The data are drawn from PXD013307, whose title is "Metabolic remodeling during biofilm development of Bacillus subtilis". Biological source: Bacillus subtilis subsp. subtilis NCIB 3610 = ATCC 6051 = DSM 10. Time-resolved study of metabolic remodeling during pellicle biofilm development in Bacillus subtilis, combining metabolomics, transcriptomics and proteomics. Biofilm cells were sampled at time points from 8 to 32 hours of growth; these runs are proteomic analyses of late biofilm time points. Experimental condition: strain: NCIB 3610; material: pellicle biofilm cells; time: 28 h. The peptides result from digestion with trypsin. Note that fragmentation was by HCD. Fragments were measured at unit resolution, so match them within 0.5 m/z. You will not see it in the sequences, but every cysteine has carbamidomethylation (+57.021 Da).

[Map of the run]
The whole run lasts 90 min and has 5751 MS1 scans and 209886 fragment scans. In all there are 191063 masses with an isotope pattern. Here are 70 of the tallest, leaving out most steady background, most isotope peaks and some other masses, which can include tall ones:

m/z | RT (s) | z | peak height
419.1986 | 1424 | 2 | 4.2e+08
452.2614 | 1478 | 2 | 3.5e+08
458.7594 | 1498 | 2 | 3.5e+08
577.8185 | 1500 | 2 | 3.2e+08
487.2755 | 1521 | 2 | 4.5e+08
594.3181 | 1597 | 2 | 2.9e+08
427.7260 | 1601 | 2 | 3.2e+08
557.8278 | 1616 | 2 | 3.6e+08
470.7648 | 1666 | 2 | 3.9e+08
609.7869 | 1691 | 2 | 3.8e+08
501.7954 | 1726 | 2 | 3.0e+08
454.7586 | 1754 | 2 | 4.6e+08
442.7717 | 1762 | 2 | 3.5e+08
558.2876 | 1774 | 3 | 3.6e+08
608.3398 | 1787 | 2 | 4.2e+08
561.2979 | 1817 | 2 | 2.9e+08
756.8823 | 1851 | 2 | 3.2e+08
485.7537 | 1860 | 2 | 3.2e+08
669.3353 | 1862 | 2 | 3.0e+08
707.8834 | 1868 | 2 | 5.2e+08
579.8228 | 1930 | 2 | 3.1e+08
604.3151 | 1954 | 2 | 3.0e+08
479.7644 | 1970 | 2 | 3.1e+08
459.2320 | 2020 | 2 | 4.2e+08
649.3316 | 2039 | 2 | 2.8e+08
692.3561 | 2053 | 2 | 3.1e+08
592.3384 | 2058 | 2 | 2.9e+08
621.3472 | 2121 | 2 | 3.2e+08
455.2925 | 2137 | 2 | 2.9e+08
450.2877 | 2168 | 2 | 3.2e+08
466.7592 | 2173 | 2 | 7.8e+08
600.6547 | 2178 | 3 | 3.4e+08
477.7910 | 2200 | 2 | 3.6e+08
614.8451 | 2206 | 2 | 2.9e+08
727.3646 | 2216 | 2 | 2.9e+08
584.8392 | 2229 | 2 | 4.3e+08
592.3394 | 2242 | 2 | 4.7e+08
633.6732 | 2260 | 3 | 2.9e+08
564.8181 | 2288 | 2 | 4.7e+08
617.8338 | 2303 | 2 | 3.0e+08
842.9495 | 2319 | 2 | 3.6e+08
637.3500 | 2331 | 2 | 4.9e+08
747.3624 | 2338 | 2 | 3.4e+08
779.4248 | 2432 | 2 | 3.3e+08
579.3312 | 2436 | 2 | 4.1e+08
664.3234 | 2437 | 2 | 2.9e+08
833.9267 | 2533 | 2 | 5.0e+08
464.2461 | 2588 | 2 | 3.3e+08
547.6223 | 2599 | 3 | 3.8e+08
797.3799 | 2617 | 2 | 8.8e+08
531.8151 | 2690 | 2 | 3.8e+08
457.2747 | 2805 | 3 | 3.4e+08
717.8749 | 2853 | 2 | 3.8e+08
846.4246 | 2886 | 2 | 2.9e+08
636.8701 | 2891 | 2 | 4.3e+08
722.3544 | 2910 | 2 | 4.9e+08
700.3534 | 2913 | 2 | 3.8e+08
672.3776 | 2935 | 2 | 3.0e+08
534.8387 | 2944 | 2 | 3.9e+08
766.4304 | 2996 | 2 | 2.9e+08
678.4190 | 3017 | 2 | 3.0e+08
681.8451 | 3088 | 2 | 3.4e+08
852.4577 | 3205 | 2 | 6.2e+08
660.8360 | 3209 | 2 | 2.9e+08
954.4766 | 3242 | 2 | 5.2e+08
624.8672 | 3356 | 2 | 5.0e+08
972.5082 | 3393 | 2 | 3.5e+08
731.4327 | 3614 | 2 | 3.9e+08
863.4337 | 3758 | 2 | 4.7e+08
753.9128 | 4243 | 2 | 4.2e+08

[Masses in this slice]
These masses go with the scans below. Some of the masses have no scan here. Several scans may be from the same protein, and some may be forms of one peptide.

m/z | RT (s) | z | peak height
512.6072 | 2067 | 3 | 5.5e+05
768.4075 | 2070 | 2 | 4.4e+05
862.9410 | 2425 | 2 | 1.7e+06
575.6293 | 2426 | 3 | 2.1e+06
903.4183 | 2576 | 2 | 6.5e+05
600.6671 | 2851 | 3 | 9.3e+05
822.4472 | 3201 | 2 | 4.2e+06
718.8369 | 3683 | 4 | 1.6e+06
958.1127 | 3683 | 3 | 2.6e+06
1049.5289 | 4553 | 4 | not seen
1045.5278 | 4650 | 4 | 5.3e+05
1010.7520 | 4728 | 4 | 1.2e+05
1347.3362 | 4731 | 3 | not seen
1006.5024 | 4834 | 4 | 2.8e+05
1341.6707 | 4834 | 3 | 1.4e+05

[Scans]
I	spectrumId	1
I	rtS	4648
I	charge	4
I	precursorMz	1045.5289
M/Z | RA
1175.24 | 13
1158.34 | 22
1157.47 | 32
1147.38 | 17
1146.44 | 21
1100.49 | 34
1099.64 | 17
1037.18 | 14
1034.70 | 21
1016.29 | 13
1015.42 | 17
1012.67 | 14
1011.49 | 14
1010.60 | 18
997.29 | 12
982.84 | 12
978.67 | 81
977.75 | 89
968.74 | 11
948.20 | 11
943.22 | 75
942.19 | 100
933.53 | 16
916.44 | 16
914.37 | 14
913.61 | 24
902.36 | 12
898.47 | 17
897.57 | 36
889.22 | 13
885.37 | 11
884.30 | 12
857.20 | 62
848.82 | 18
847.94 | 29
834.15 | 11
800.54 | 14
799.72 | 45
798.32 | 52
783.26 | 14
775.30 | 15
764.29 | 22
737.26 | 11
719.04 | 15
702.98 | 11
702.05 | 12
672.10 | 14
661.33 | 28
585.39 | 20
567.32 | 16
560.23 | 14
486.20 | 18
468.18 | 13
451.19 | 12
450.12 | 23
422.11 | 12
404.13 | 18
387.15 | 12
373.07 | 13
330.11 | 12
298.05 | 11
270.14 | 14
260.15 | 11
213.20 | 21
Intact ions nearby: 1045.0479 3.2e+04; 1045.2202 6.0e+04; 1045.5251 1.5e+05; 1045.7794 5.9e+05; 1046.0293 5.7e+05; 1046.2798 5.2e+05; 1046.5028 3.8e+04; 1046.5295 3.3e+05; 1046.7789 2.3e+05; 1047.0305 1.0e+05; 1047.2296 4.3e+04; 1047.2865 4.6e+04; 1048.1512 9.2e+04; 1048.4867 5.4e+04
Likeliest peptide: VLGTDVSETLMVGDNYATDIMAGINAGMDTLLVHTGVTKR, 99%
Marked peaks:
ion	m/z
b2	213.20
b3	270.14
y3-NH3	387.15
y3	404.13
b5-H2O	468.18
b5	486.20
y5	560.23
b6-H2O	567.32
b6	585.39
y6	661.33
b8-H2O	783.26
y7	798.32
y16^2	857.20
b9-H2O	884.30
y8	897.57
y8 isotope	898.47
b9	902.36
y17^2	913.61
y18^2	942.19
y19^2	977.75
y9	1010.60
y9 isotope	1011.49
b10	1015.42
b10 isotope	1016.29
y21^2	1099.64
b11	1146.44
b11 isotope	1147.38
y22^2	1157.47

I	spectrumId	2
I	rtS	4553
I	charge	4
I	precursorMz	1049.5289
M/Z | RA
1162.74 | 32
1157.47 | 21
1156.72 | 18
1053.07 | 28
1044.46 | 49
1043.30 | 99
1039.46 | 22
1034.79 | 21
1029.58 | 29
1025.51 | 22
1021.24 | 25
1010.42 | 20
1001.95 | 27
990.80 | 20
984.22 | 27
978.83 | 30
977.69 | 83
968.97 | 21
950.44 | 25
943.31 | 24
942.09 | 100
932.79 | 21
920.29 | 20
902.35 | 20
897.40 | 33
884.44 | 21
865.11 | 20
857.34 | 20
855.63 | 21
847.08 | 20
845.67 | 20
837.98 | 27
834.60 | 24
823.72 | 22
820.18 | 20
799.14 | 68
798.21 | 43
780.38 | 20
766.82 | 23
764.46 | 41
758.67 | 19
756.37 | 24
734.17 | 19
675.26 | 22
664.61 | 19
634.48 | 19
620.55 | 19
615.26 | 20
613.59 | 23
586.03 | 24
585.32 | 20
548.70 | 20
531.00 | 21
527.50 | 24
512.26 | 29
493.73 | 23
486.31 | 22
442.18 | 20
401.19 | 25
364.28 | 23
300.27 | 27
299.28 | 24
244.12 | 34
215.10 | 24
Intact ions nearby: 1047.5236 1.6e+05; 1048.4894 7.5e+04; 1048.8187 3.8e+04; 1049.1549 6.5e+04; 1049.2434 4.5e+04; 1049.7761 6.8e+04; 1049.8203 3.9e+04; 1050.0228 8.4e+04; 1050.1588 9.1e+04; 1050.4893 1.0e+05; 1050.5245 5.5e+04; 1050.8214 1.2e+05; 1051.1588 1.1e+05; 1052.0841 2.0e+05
Against scan 1, the neutral mass is about 16.00 Da heavier. Shared peaks include that scan's b6, b9, y7, y8, y9 and y19^2.
Likeliest peptide: VLGTDVSETLM(+15.99)VGDNYATDIMAGINAGMDTLLVHTGVTKR, 80%; alternatively VLGTDVSETLMVGDNYATDIM(+15.99)AGINAGMDTLLVHTGVTKR, 10%
These differ only in where the modification sits.
Marked peaks (best match):
ion	m/z
b6	585.32
y14^2	764.46
y7-H2O	780.38
y7	798.21
y8	897.40
b9	902.35
y18^2 or b18^2	942.09
y19^2	977.69
y9	1010.42
y20^2	1043.30
y22^2 or b22^2	1157.47

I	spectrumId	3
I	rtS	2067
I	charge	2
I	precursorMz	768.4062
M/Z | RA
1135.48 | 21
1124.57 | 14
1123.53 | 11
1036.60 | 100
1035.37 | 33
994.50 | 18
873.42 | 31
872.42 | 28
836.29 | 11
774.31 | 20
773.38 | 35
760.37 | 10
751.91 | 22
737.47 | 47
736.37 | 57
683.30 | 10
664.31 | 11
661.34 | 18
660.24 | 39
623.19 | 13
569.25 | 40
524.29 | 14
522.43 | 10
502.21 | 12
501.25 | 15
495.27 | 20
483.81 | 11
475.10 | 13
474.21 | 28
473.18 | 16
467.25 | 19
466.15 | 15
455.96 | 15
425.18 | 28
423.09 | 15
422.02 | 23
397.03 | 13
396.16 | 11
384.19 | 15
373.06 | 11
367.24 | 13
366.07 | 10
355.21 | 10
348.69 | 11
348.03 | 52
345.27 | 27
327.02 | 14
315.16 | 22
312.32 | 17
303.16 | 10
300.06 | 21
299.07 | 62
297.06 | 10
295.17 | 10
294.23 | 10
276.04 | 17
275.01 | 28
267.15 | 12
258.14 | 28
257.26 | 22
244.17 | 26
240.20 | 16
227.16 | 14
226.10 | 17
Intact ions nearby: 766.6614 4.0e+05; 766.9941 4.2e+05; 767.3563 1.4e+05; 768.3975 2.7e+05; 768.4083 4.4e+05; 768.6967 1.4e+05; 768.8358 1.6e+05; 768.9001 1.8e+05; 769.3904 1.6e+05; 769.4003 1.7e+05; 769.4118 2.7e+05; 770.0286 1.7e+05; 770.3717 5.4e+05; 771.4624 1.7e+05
Likeliest peptide: KDASVYVIGEEGIR, 99%
Marked peaks:
ion	m/z
b2-H2O	226.10
b2	244.17
b3-H2O	297.06
b3	315.16
y3	345.27
b4-H2O	384.19
a5	473.18
y4	474.21
b5	501.25
y6	660.24
y6 isotope	661.34
b6	664.31
y7	773.38
y7 isotope	774.31
y8	872.42
y9	1035.37

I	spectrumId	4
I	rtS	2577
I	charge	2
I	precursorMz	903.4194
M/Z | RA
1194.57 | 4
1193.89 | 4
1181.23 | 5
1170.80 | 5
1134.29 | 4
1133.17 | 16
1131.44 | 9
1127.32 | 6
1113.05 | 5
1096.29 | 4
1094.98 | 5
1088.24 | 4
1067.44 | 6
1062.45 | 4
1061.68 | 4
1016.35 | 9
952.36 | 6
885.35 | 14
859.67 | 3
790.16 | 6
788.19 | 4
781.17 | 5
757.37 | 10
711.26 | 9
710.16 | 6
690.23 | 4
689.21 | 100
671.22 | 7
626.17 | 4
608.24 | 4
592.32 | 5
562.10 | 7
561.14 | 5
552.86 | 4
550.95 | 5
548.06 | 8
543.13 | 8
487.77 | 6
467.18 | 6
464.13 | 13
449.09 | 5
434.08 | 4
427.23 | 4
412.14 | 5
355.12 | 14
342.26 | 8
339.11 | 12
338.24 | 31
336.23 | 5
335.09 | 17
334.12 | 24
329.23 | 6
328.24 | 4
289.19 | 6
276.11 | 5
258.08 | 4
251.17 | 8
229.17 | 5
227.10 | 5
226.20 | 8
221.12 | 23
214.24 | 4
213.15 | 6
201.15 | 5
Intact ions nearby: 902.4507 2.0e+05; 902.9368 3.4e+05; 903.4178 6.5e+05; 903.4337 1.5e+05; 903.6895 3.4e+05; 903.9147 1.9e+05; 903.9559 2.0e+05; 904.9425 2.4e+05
Likeliest peptide: GYLIDLDGTM(+15.99)YNGTEK, 99%
Marked peaks:
ion	m/z
b2	221.12
y2-H2O	258.08
y2	276.11
b3	334.12
y4	434.08
y6	711.26
y9	1016.35
a10	1067.44
y10	1131.44

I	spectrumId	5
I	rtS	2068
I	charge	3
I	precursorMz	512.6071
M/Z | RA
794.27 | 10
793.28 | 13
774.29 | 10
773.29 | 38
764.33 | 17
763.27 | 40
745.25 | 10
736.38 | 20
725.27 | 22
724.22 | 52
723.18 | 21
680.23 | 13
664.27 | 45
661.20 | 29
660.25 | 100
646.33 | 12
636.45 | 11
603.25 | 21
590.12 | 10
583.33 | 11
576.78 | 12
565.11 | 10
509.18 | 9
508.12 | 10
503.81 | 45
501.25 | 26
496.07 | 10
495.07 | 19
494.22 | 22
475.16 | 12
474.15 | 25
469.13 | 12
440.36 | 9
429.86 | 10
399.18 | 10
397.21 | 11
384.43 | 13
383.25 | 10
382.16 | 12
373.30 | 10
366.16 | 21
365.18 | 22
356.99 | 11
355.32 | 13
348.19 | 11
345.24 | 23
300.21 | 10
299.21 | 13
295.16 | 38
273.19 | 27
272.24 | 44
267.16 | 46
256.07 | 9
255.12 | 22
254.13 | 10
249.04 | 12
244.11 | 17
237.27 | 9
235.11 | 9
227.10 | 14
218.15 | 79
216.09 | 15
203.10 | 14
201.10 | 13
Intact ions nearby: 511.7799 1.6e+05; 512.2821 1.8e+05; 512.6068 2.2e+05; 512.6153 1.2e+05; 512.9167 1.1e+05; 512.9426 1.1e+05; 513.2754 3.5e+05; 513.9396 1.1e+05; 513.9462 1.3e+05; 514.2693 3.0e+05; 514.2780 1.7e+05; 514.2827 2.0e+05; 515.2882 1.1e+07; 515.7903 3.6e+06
Same neutral mass as scan 3, in a different charge state and at about the same time. Recurring here: that scan's b2, b5, b6, y3, y4, y6 and y7.
Likeliest peptide: KDASVYVIGEEGIR, 99%
Marked peaks:
ion	m/z
a2	216.09
b2-NH3	227.10
b2	244.11
y3	345.24
b7^2	382.16
y4	474.15
b5	501.25
y5	603.25
y6	660.25
y6 isotope	661.20
b6	664.27
b7	763.27
b7 isotope	764.33
y7	773.29
y7 isotope	774.29

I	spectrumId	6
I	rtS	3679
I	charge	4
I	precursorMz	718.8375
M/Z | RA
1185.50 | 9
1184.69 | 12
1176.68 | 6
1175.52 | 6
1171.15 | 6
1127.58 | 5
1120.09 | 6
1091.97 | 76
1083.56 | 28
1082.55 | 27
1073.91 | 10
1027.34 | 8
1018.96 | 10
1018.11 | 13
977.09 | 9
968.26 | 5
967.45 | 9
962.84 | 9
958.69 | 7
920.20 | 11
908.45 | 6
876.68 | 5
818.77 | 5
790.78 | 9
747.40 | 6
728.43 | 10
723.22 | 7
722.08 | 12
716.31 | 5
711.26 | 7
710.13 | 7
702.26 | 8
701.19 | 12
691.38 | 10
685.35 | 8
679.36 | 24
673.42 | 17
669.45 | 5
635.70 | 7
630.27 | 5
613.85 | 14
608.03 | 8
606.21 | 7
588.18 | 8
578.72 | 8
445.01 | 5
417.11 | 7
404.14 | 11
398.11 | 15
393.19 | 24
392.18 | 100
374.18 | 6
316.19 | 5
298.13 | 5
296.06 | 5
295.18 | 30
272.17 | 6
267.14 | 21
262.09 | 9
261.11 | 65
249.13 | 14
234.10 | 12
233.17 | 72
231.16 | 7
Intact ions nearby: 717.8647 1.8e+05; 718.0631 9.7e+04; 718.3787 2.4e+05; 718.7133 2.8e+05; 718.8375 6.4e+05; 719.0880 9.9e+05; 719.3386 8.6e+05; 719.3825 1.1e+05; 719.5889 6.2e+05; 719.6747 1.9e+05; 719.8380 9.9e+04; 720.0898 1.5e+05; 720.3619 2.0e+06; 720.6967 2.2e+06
Likeliest peptide: EHMTDDMEKPTHAIDSLTEWIPYI, 99%
Marked peaks:
ion	m/z
b2-H2O	249.13
b2	267.14
y2	295.18
y3-H2O	374.18
y3	392.18
y3 isotope	393.19
b3	398.11
b16^3	613.85
y5-H2O	673.42
y5	691.38
b6-H2O	711.26
b14^2	818.77
b16^2	920.20
b17-H2O^2	967.45
b18-H2O^2	1018.11
b18^2	1027.34
b19-H2O^2	1082.55
b19^2	1091.97
b20-H2O^2	1175.52
b20^2	1184.69

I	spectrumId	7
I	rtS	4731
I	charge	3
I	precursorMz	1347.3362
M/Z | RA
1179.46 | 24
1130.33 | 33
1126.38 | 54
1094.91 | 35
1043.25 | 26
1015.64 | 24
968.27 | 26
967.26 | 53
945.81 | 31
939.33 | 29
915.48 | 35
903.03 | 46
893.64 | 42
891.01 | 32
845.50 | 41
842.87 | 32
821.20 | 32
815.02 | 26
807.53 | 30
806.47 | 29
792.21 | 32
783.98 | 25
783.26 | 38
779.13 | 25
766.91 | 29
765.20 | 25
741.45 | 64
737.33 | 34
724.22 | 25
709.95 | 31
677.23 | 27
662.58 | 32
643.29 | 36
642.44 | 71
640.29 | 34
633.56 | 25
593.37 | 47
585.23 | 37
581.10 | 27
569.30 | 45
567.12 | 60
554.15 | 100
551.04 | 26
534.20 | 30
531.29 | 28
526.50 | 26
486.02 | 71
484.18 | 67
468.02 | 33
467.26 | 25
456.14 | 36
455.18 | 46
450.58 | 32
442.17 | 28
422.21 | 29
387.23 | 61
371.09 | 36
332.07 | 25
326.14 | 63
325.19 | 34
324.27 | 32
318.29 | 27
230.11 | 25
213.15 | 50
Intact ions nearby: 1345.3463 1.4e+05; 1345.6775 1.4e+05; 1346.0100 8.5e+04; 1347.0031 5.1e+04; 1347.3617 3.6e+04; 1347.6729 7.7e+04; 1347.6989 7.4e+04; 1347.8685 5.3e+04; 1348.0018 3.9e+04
Likeliest peptide: VLGTDVSETLM(+15.99)VGDNYATDIMAGINAGMDTLLVHTGVTK via the M+1 peak, 25%; alternatively VLGTDVSETLMVGDNYATDIM(+15.99)AGINAGMDTLLVHTGVTK via the M+1 peak, 20%; alternatively VLGTDVSETLMVGDNYATDIMAGINAGM(+15.99)DTLLVHTGVTK via the M+1 peak, 15%
These differ only in where the modification sits.
Marked peaks (best match):
ion	m/z
b2	213.15
y2-H2O	230.11
b4	371.09
b5	486.02
b6	585.23
y6	642.44
y6 isotope	643.29
y7-NH3	724.22
y7	741.45
y15^2	779.13
b10	1015.64

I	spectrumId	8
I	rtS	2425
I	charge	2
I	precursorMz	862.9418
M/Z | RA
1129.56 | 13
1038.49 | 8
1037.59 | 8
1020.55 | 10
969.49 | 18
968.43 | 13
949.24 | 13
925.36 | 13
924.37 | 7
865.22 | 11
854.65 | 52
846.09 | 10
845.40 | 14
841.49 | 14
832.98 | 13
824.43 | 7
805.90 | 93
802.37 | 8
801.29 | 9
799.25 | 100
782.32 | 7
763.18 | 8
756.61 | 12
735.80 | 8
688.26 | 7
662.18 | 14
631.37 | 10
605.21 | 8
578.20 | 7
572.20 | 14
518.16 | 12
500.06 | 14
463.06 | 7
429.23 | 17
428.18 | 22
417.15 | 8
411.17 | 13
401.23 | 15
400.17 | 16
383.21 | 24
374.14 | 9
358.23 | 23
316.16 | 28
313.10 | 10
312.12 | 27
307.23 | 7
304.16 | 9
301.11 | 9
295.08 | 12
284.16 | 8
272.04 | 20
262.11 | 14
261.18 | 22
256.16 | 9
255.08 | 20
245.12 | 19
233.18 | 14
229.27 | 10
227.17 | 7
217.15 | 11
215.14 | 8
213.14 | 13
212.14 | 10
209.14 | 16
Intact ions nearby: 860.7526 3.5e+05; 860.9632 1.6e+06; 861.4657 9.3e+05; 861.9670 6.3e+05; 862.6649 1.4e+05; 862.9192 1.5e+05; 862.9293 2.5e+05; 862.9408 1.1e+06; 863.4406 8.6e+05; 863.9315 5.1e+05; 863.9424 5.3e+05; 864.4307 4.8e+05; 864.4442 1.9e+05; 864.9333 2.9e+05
Likeliest peptide: DRGVPYLFVTNNSSR, 99%
Marked peaks:
ion	m/z
y2-NH3	245.12
b2-NH3	255.08
b2	272.04
a3	301.11
b3-NH3	312.12
a4	400.17
b4-NH3	411.17
b4	428.18
y4	463.06
b6	688.26
b7	801.29
y14^2	805.90
y8	924.37
y9	1037.59

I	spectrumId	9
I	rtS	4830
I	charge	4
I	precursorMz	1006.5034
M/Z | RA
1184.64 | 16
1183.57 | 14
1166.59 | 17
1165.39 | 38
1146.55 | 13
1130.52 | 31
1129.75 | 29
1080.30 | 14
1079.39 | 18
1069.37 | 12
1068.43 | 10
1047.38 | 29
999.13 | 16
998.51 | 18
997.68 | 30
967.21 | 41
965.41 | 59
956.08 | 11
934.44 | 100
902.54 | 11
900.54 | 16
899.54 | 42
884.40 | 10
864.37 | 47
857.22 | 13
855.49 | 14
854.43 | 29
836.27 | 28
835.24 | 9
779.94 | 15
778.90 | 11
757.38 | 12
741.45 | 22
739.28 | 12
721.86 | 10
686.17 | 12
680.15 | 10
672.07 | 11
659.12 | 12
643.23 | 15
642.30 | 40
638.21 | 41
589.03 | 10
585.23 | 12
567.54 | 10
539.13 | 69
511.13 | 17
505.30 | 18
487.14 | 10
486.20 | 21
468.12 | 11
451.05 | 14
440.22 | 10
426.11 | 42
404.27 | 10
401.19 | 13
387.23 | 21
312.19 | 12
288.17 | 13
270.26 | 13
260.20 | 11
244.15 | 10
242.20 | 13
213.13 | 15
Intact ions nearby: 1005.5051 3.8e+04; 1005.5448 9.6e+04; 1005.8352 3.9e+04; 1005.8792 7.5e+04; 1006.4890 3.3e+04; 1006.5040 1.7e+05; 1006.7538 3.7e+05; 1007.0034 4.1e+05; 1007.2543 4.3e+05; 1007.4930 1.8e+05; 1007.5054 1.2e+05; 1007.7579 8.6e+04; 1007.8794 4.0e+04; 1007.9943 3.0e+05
Compared with scan 1, this peptide measures about 156.10 Da lighter. Shared peaks include that scan's b2, b3, b5, b6, b9 and b11. Shifted by that mass: scan 1's y5 to 404.27 (y4 here), y6 to 505.30 (y5 here), y7 to 642.30 (y6 here), y8 to 741.45 (y7 here), y9 to 854.43 (y8 here).
Likeliest peptide: VLGTDVSETLMVGDNYATDIMAGINAGMDTLLVHTGVTK, 99%
Marked peaks:
ion	m/z
b2	213.13
a3	242.20
b3	270.26
y4	404.27
b5	486.20
y5	505.30
b6	585.23
y6	642.30
y6 isotope	643.23
y14^2	721.86
y7	741.45
y15^2	778.90
y8	854.43
y8 isotope	855.49
y17^2	864.37
b9-H2O	884.40
y18^2	899.54
b9	902.54
y19^2	965.41
y22^2	1129.75
b11	1146.55
y23^2	1165.39
y11	1183.57

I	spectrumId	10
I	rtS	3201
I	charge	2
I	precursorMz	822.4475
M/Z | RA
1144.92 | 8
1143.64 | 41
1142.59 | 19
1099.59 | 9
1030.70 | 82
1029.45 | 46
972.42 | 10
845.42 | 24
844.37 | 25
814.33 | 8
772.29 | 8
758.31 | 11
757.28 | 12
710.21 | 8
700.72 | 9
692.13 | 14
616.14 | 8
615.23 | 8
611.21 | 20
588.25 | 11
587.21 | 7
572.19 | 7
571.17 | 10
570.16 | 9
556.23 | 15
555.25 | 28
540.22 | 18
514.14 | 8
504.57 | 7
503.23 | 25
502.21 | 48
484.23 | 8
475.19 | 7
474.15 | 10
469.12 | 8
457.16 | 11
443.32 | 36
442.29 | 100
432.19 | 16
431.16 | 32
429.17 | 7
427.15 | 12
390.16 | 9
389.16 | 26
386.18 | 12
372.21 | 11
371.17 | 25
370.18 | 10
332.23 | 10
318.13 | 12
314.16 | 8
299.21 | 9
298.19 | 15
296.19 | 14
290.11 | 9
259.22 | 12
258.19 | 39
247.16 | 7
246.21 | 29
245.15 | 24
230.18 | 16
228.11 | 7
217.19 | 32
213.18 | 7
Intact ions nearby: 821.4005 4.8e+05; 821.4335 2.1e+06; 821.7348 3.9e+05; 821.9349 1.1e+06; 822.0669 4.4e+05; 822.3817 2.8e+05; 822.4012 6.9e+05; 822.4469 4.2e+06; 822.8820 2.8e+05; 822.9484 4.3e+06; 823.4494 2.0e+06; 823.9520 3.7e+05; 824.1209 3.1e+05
Likeliest peptide: LMWALGQSSDLPVVK, 99%
Marked peaks:
ion	m/z
a2	217.19
b2	245.15
y2	246.21
b3	431.16
y4	442.29
y4 isotope	443.32
a4	474.15
b4-H2O	484.23
b4	502.21
y5	555.25
a5	587.21
b5	615.23
y7	757.28
a7	772.29
y8	844.37
y9	972.42
y10	1029.45
y11	1142.59

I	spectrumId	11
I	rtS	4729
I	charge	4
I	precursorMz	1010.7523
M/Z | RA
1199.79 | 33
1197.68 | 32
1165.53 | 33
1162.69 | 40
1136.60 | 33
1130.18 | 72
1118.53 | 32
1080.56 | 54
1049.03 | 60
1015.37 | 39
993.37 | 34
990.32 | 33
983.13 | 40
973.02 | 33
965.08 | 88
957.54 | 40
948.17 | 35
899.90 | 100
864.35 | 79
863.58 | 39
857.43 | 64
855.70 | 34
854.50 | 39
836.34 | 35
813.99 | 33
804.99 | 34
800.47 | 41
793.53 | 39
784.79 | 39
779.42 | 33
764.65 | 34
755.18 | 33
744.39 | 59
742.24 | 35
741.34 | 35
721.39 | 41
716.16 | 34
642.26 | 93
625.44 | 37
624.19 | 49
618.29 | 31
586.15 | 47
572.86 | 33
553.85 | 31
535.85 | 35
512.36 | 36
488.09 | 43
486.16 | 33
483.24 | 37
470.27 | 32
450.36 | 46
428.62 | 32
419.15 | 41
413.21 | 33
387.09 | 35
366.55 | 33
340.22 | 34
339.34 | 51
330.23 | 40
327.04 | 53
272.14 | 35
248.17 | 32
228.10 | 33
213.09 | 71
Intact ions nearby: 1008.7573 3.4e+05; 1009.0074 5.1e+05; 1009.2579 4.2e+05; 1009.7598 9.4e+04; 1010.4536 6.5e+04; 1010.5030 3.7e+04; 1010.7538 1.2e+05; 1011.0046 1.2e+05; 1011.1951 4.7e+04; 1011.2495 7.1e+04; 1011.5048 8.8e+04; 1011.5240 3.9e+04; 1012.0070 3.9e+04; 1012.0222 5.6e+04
Relative to scan 9, this peptide measures about 17.00 Da heavier. Shared peaks include scan 9's b2, b5, y6, y7, y8, y22^2 and y23^2.
Likeliest peptide: VLGTDVSETLM(+15.99)VGDNYATDIMAGIN(+0.98)AGMDTLLVHTGVTK, 70%; alternatively VLGTDVSETLM(+15.99)VGDNYATDIMAGINAGMDTLLVHTGVTK via the M+1 peak, 10%
Deamidation and a 13C precursor both add about 1 Da.
Marked peaks (best match):
ion	m/z
b2	213.09
y2	248.17
b5	486.16
y6	642.26
y7	741.34
y8	854.50
b10	1015.37
y22^2	1130.18
y23^2	1165.53

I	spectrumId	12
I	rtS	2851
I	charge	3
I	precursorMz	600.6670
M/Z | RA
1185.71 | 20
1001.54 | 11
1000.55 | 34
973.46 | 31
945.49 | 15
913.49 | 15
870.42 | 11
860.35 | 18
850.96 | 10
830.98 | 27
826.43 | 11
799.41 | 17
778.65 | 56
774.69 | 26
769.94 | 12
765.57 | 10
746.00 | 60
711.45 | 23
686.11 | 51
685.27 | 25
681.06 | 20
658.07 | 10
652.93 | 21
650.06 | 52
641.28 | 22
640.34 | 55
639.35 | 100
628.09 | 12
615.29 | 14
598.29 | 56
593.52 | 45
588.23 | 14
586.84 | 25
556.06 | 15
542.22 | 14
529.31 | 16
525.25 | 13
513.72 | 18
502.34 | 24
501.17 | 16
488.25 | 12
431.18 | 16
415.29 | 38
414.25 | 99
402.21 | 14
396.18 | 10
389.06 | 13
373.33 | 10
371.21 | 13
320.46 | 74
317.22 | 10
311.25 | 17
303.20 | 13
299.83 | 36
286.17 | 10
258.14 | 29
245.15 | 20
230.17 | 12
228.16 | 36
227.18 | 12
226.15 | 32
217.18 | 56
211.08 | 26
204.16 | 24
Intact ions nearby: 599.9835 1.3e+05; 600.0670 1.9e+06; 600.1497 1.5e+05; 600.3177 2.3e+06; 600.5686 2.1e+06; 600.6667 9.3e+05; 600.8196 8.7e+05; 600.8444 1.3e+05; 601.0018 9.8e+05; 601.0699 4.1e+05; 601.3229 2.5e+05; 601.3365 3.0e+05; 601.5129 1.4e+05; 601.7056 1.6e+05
Relative to scan 10, this peptide measures about 156.10 Da heavier. Recurring here: that scan's b2, b3, b4 and b5. Moved by the same mass: that scan's y2 to 402.21 (y3 here), y4 to 598.29 (y5 here), y5 to 711.45 (y6 here), y7 to 913.49 (y8 here), y8 to 1000.55 (y9 here).
Likeliest peptide: LMWALGQSSDLPVVKR, 99%
Marked peaks:
ion	m/z
a2	217.18
b2	245.15
y2-NH3	286.17
y5^2	299.83
y2	303.20
y11^3	396.18
y3	402.21
b3	431.18
y4 or y9^2	501.17
b4	502.34
y11^2	593.52
y5	598.29
b5	615.29
y12^2	650.06
y13^2	685.27
y6	711.45
y14^2	778.65
y7	826.43
y8	913.49
y9	1000.55
y9 isotope	1001.54
y11	1185.71

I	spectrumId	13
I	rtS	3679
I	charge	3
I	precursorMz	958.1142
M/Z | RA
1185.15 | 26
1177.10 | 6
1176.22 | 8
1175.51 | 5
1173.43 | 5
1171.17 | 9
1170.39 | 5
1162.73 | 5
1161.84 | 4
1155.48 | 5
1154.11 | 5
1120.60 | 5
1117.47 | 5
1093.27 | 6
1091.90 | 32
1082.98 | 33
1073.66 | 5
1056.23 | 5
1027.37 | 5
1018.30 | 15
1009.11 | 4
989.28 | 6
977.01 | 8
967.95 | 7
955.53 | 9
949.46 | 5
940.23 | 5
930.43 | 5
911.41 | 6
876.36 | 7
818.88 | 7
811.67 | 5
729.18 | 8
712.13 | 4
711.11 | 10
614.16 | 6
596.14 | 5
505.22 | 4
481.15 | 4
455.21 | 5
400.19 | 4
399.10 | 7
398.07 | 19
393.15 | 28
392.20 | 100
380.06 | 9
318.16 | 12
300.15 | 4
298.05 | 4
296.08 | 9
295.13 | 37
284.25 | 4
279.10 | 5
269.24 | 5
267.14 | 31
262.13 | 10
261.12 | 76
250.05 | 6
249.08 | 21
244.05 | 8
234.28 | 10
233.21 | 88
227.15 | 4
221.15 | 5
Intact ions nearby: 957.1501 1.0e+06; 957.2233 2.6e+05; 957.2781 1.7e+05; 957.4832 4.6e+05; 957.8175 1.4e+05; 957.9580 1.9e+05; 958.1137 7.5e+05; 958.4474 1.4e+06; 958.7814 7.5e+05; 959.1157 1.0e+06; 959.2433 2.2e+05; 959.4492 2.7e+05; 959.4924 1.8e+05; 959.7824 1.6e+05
The same neutral mass as scan 6, at another charge and at about the same time. The peaks in common include scan 6's b2, b3, b14^2, b19^2, y2 and y3.
Likeliest peptide: EHMTDDMEKPTHAIDSLTEWIPYI, 99%
Marked peaks:
ion	m/z
b2-H2O	249.08
b2	267.14
y2	295.13
b3-H2O	380.06
y3	392.20
y3 isotope	393.15
b3	398.07
b3 isotope	399.10
b4-H2O	481.15
y4	505.22
b5-H2O	596.14
b5	614.16
b6-H2O	711.11
b6-H2O isotope	712.13
b6	729.18
b14^2	818.88
b15^2	876.36
b8	989.28
b18-H2O^2 or b18-NH3^2	1018.30
b19^2	1091.90
b9	1117.47

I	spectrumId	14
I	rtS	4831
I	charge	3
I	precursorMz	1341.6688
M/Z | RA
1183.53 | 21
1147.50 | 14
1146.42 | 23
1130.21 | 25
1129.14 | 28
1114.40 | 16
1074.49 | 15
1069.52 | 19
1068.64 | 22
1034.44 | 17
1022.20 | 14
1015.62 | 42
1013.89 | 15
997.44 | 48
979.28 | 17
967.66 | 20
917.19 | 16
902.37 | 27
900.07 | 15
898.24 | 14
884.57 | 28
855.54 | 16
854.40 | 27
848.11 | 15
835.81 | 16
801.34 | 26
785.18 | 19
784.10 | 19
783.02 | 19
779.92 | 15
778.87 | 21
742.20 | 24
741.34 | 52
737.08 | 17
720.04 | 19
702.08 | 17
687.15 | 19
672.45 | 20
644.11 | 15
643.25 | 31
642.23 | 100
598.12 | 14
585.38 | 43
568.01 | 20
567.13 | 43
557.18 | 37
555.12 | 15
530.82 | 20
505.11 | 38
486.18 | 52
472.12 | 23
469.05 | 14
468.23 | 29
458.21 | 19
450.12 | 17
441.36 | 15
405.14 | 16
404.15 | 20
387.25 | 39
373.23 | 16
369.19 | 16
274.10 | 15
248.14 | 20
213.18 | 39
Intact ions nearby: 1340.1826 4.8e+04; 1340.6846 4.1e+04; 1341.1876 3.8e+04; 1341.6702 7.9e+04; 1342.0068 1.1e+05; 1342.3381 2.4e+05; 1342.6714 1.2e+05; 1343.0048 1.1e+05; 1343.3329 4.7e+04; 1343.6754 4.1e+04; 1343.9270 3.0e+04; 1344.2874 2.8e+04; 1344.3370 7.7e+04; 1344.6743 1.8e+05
The same neutral mass as scan 9, in a different charge state and at about the same time. Shared peaks include that scan's b11, y4, y5, y6, y7, y8, y11 and y15^2.
Likeliest peptide: VLGTDVSETLMVGDNYATDIMAGINAGMDTLLVHTGVTK, 99%
Marked peaks:
ion	m/z
b2	213.18
y2	248.14
y4	404.15
b5-H2O	468.23
b5	486.18
y5	505.11
b6	585.38
y6	642.23
y6 isotope	643.25
b7	672.45
y7	741.34
y7 isotope	742.20
y15^2	778.87
b8	801.34
y8	854.40
y8 isotope	855.54
b9	902.37
y9	967.66
b10	1015.62
y10	1068.64
b11	1146.42
b11 isotope	1147.50
y11	1183.53

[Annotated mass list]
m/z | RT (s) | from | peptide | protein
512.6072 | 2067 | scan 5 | KDASVYVIGEEGIR | yutF
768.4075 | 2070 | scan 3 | KDASVYVIGEEGIR | yutF
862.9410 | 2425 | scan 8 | DRGVPYLFVTNNSSR | yutF
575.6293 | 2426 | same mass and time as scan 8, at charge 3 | DRGVPYLFVTNNSSR | yutF
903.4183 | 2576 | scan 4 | GYLIDLDGTM(+15.99)YNGTEK | yutF
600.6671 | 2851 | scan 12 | LMWALGQSSDLPVVKR | ansA
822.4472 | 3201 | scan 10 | LMWALGQSSDLPVVK | ansA
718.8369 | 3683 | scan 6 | EHMTDDMEKPTHAIDSLTEWIPYI | yutF
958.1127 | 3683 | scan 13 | EHMTDDMEKPTHAIDSLTEWIPYI | yutF
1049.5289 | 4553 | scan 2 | VLGTDVSETLM(+15.99)VGDNYATDIMAGINAGMDTLLVHTGVTKR (site uncertain) | yutF
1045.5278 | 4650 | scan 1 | VLGTDVSETLMVGDNYATDIMAGINAGMDTLLVHTGVTKR | yutF
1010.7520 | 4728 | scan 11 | VLGTDVSETLM(+15.99)VGDNYATDIMAGIN(+0.98)AGMDTLLVHTGVTK (uncertain) | yutF, if the peptide is right
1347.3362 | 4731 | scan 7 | VLGTDVSETLM(+15.99)VGDNYATDIMAGINAGMDTLLVHTGVTK via the M+1 peak (only a guess) | yutF, if the peptide is right
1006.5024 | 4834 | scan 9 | VLGTDVSETLMVGDNYATDIMAGINAGMDTLLVHTGVTK | yutF
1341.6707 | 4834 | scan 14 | VLGTDVSETLMVGDNYATDIMAGINAGMDTLLVHTGVTK | yutF

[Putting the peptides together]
- Scans 1, 2, 3, 4, 5, 6, 8, 9, 13 and 14: 6 peptides of 5'-nucleotidase YutF (yutF, O32125). These scans cover residues 6-21, 34-48, 85-98 and 193-256 of its 256 residues. Scans 7 and 11 may belong here too.
- Scans 10 and 12: 2 peptides of L-asparaginase 1 (ansA, P26900). These scans cover residues 302-317 of its 329 residues.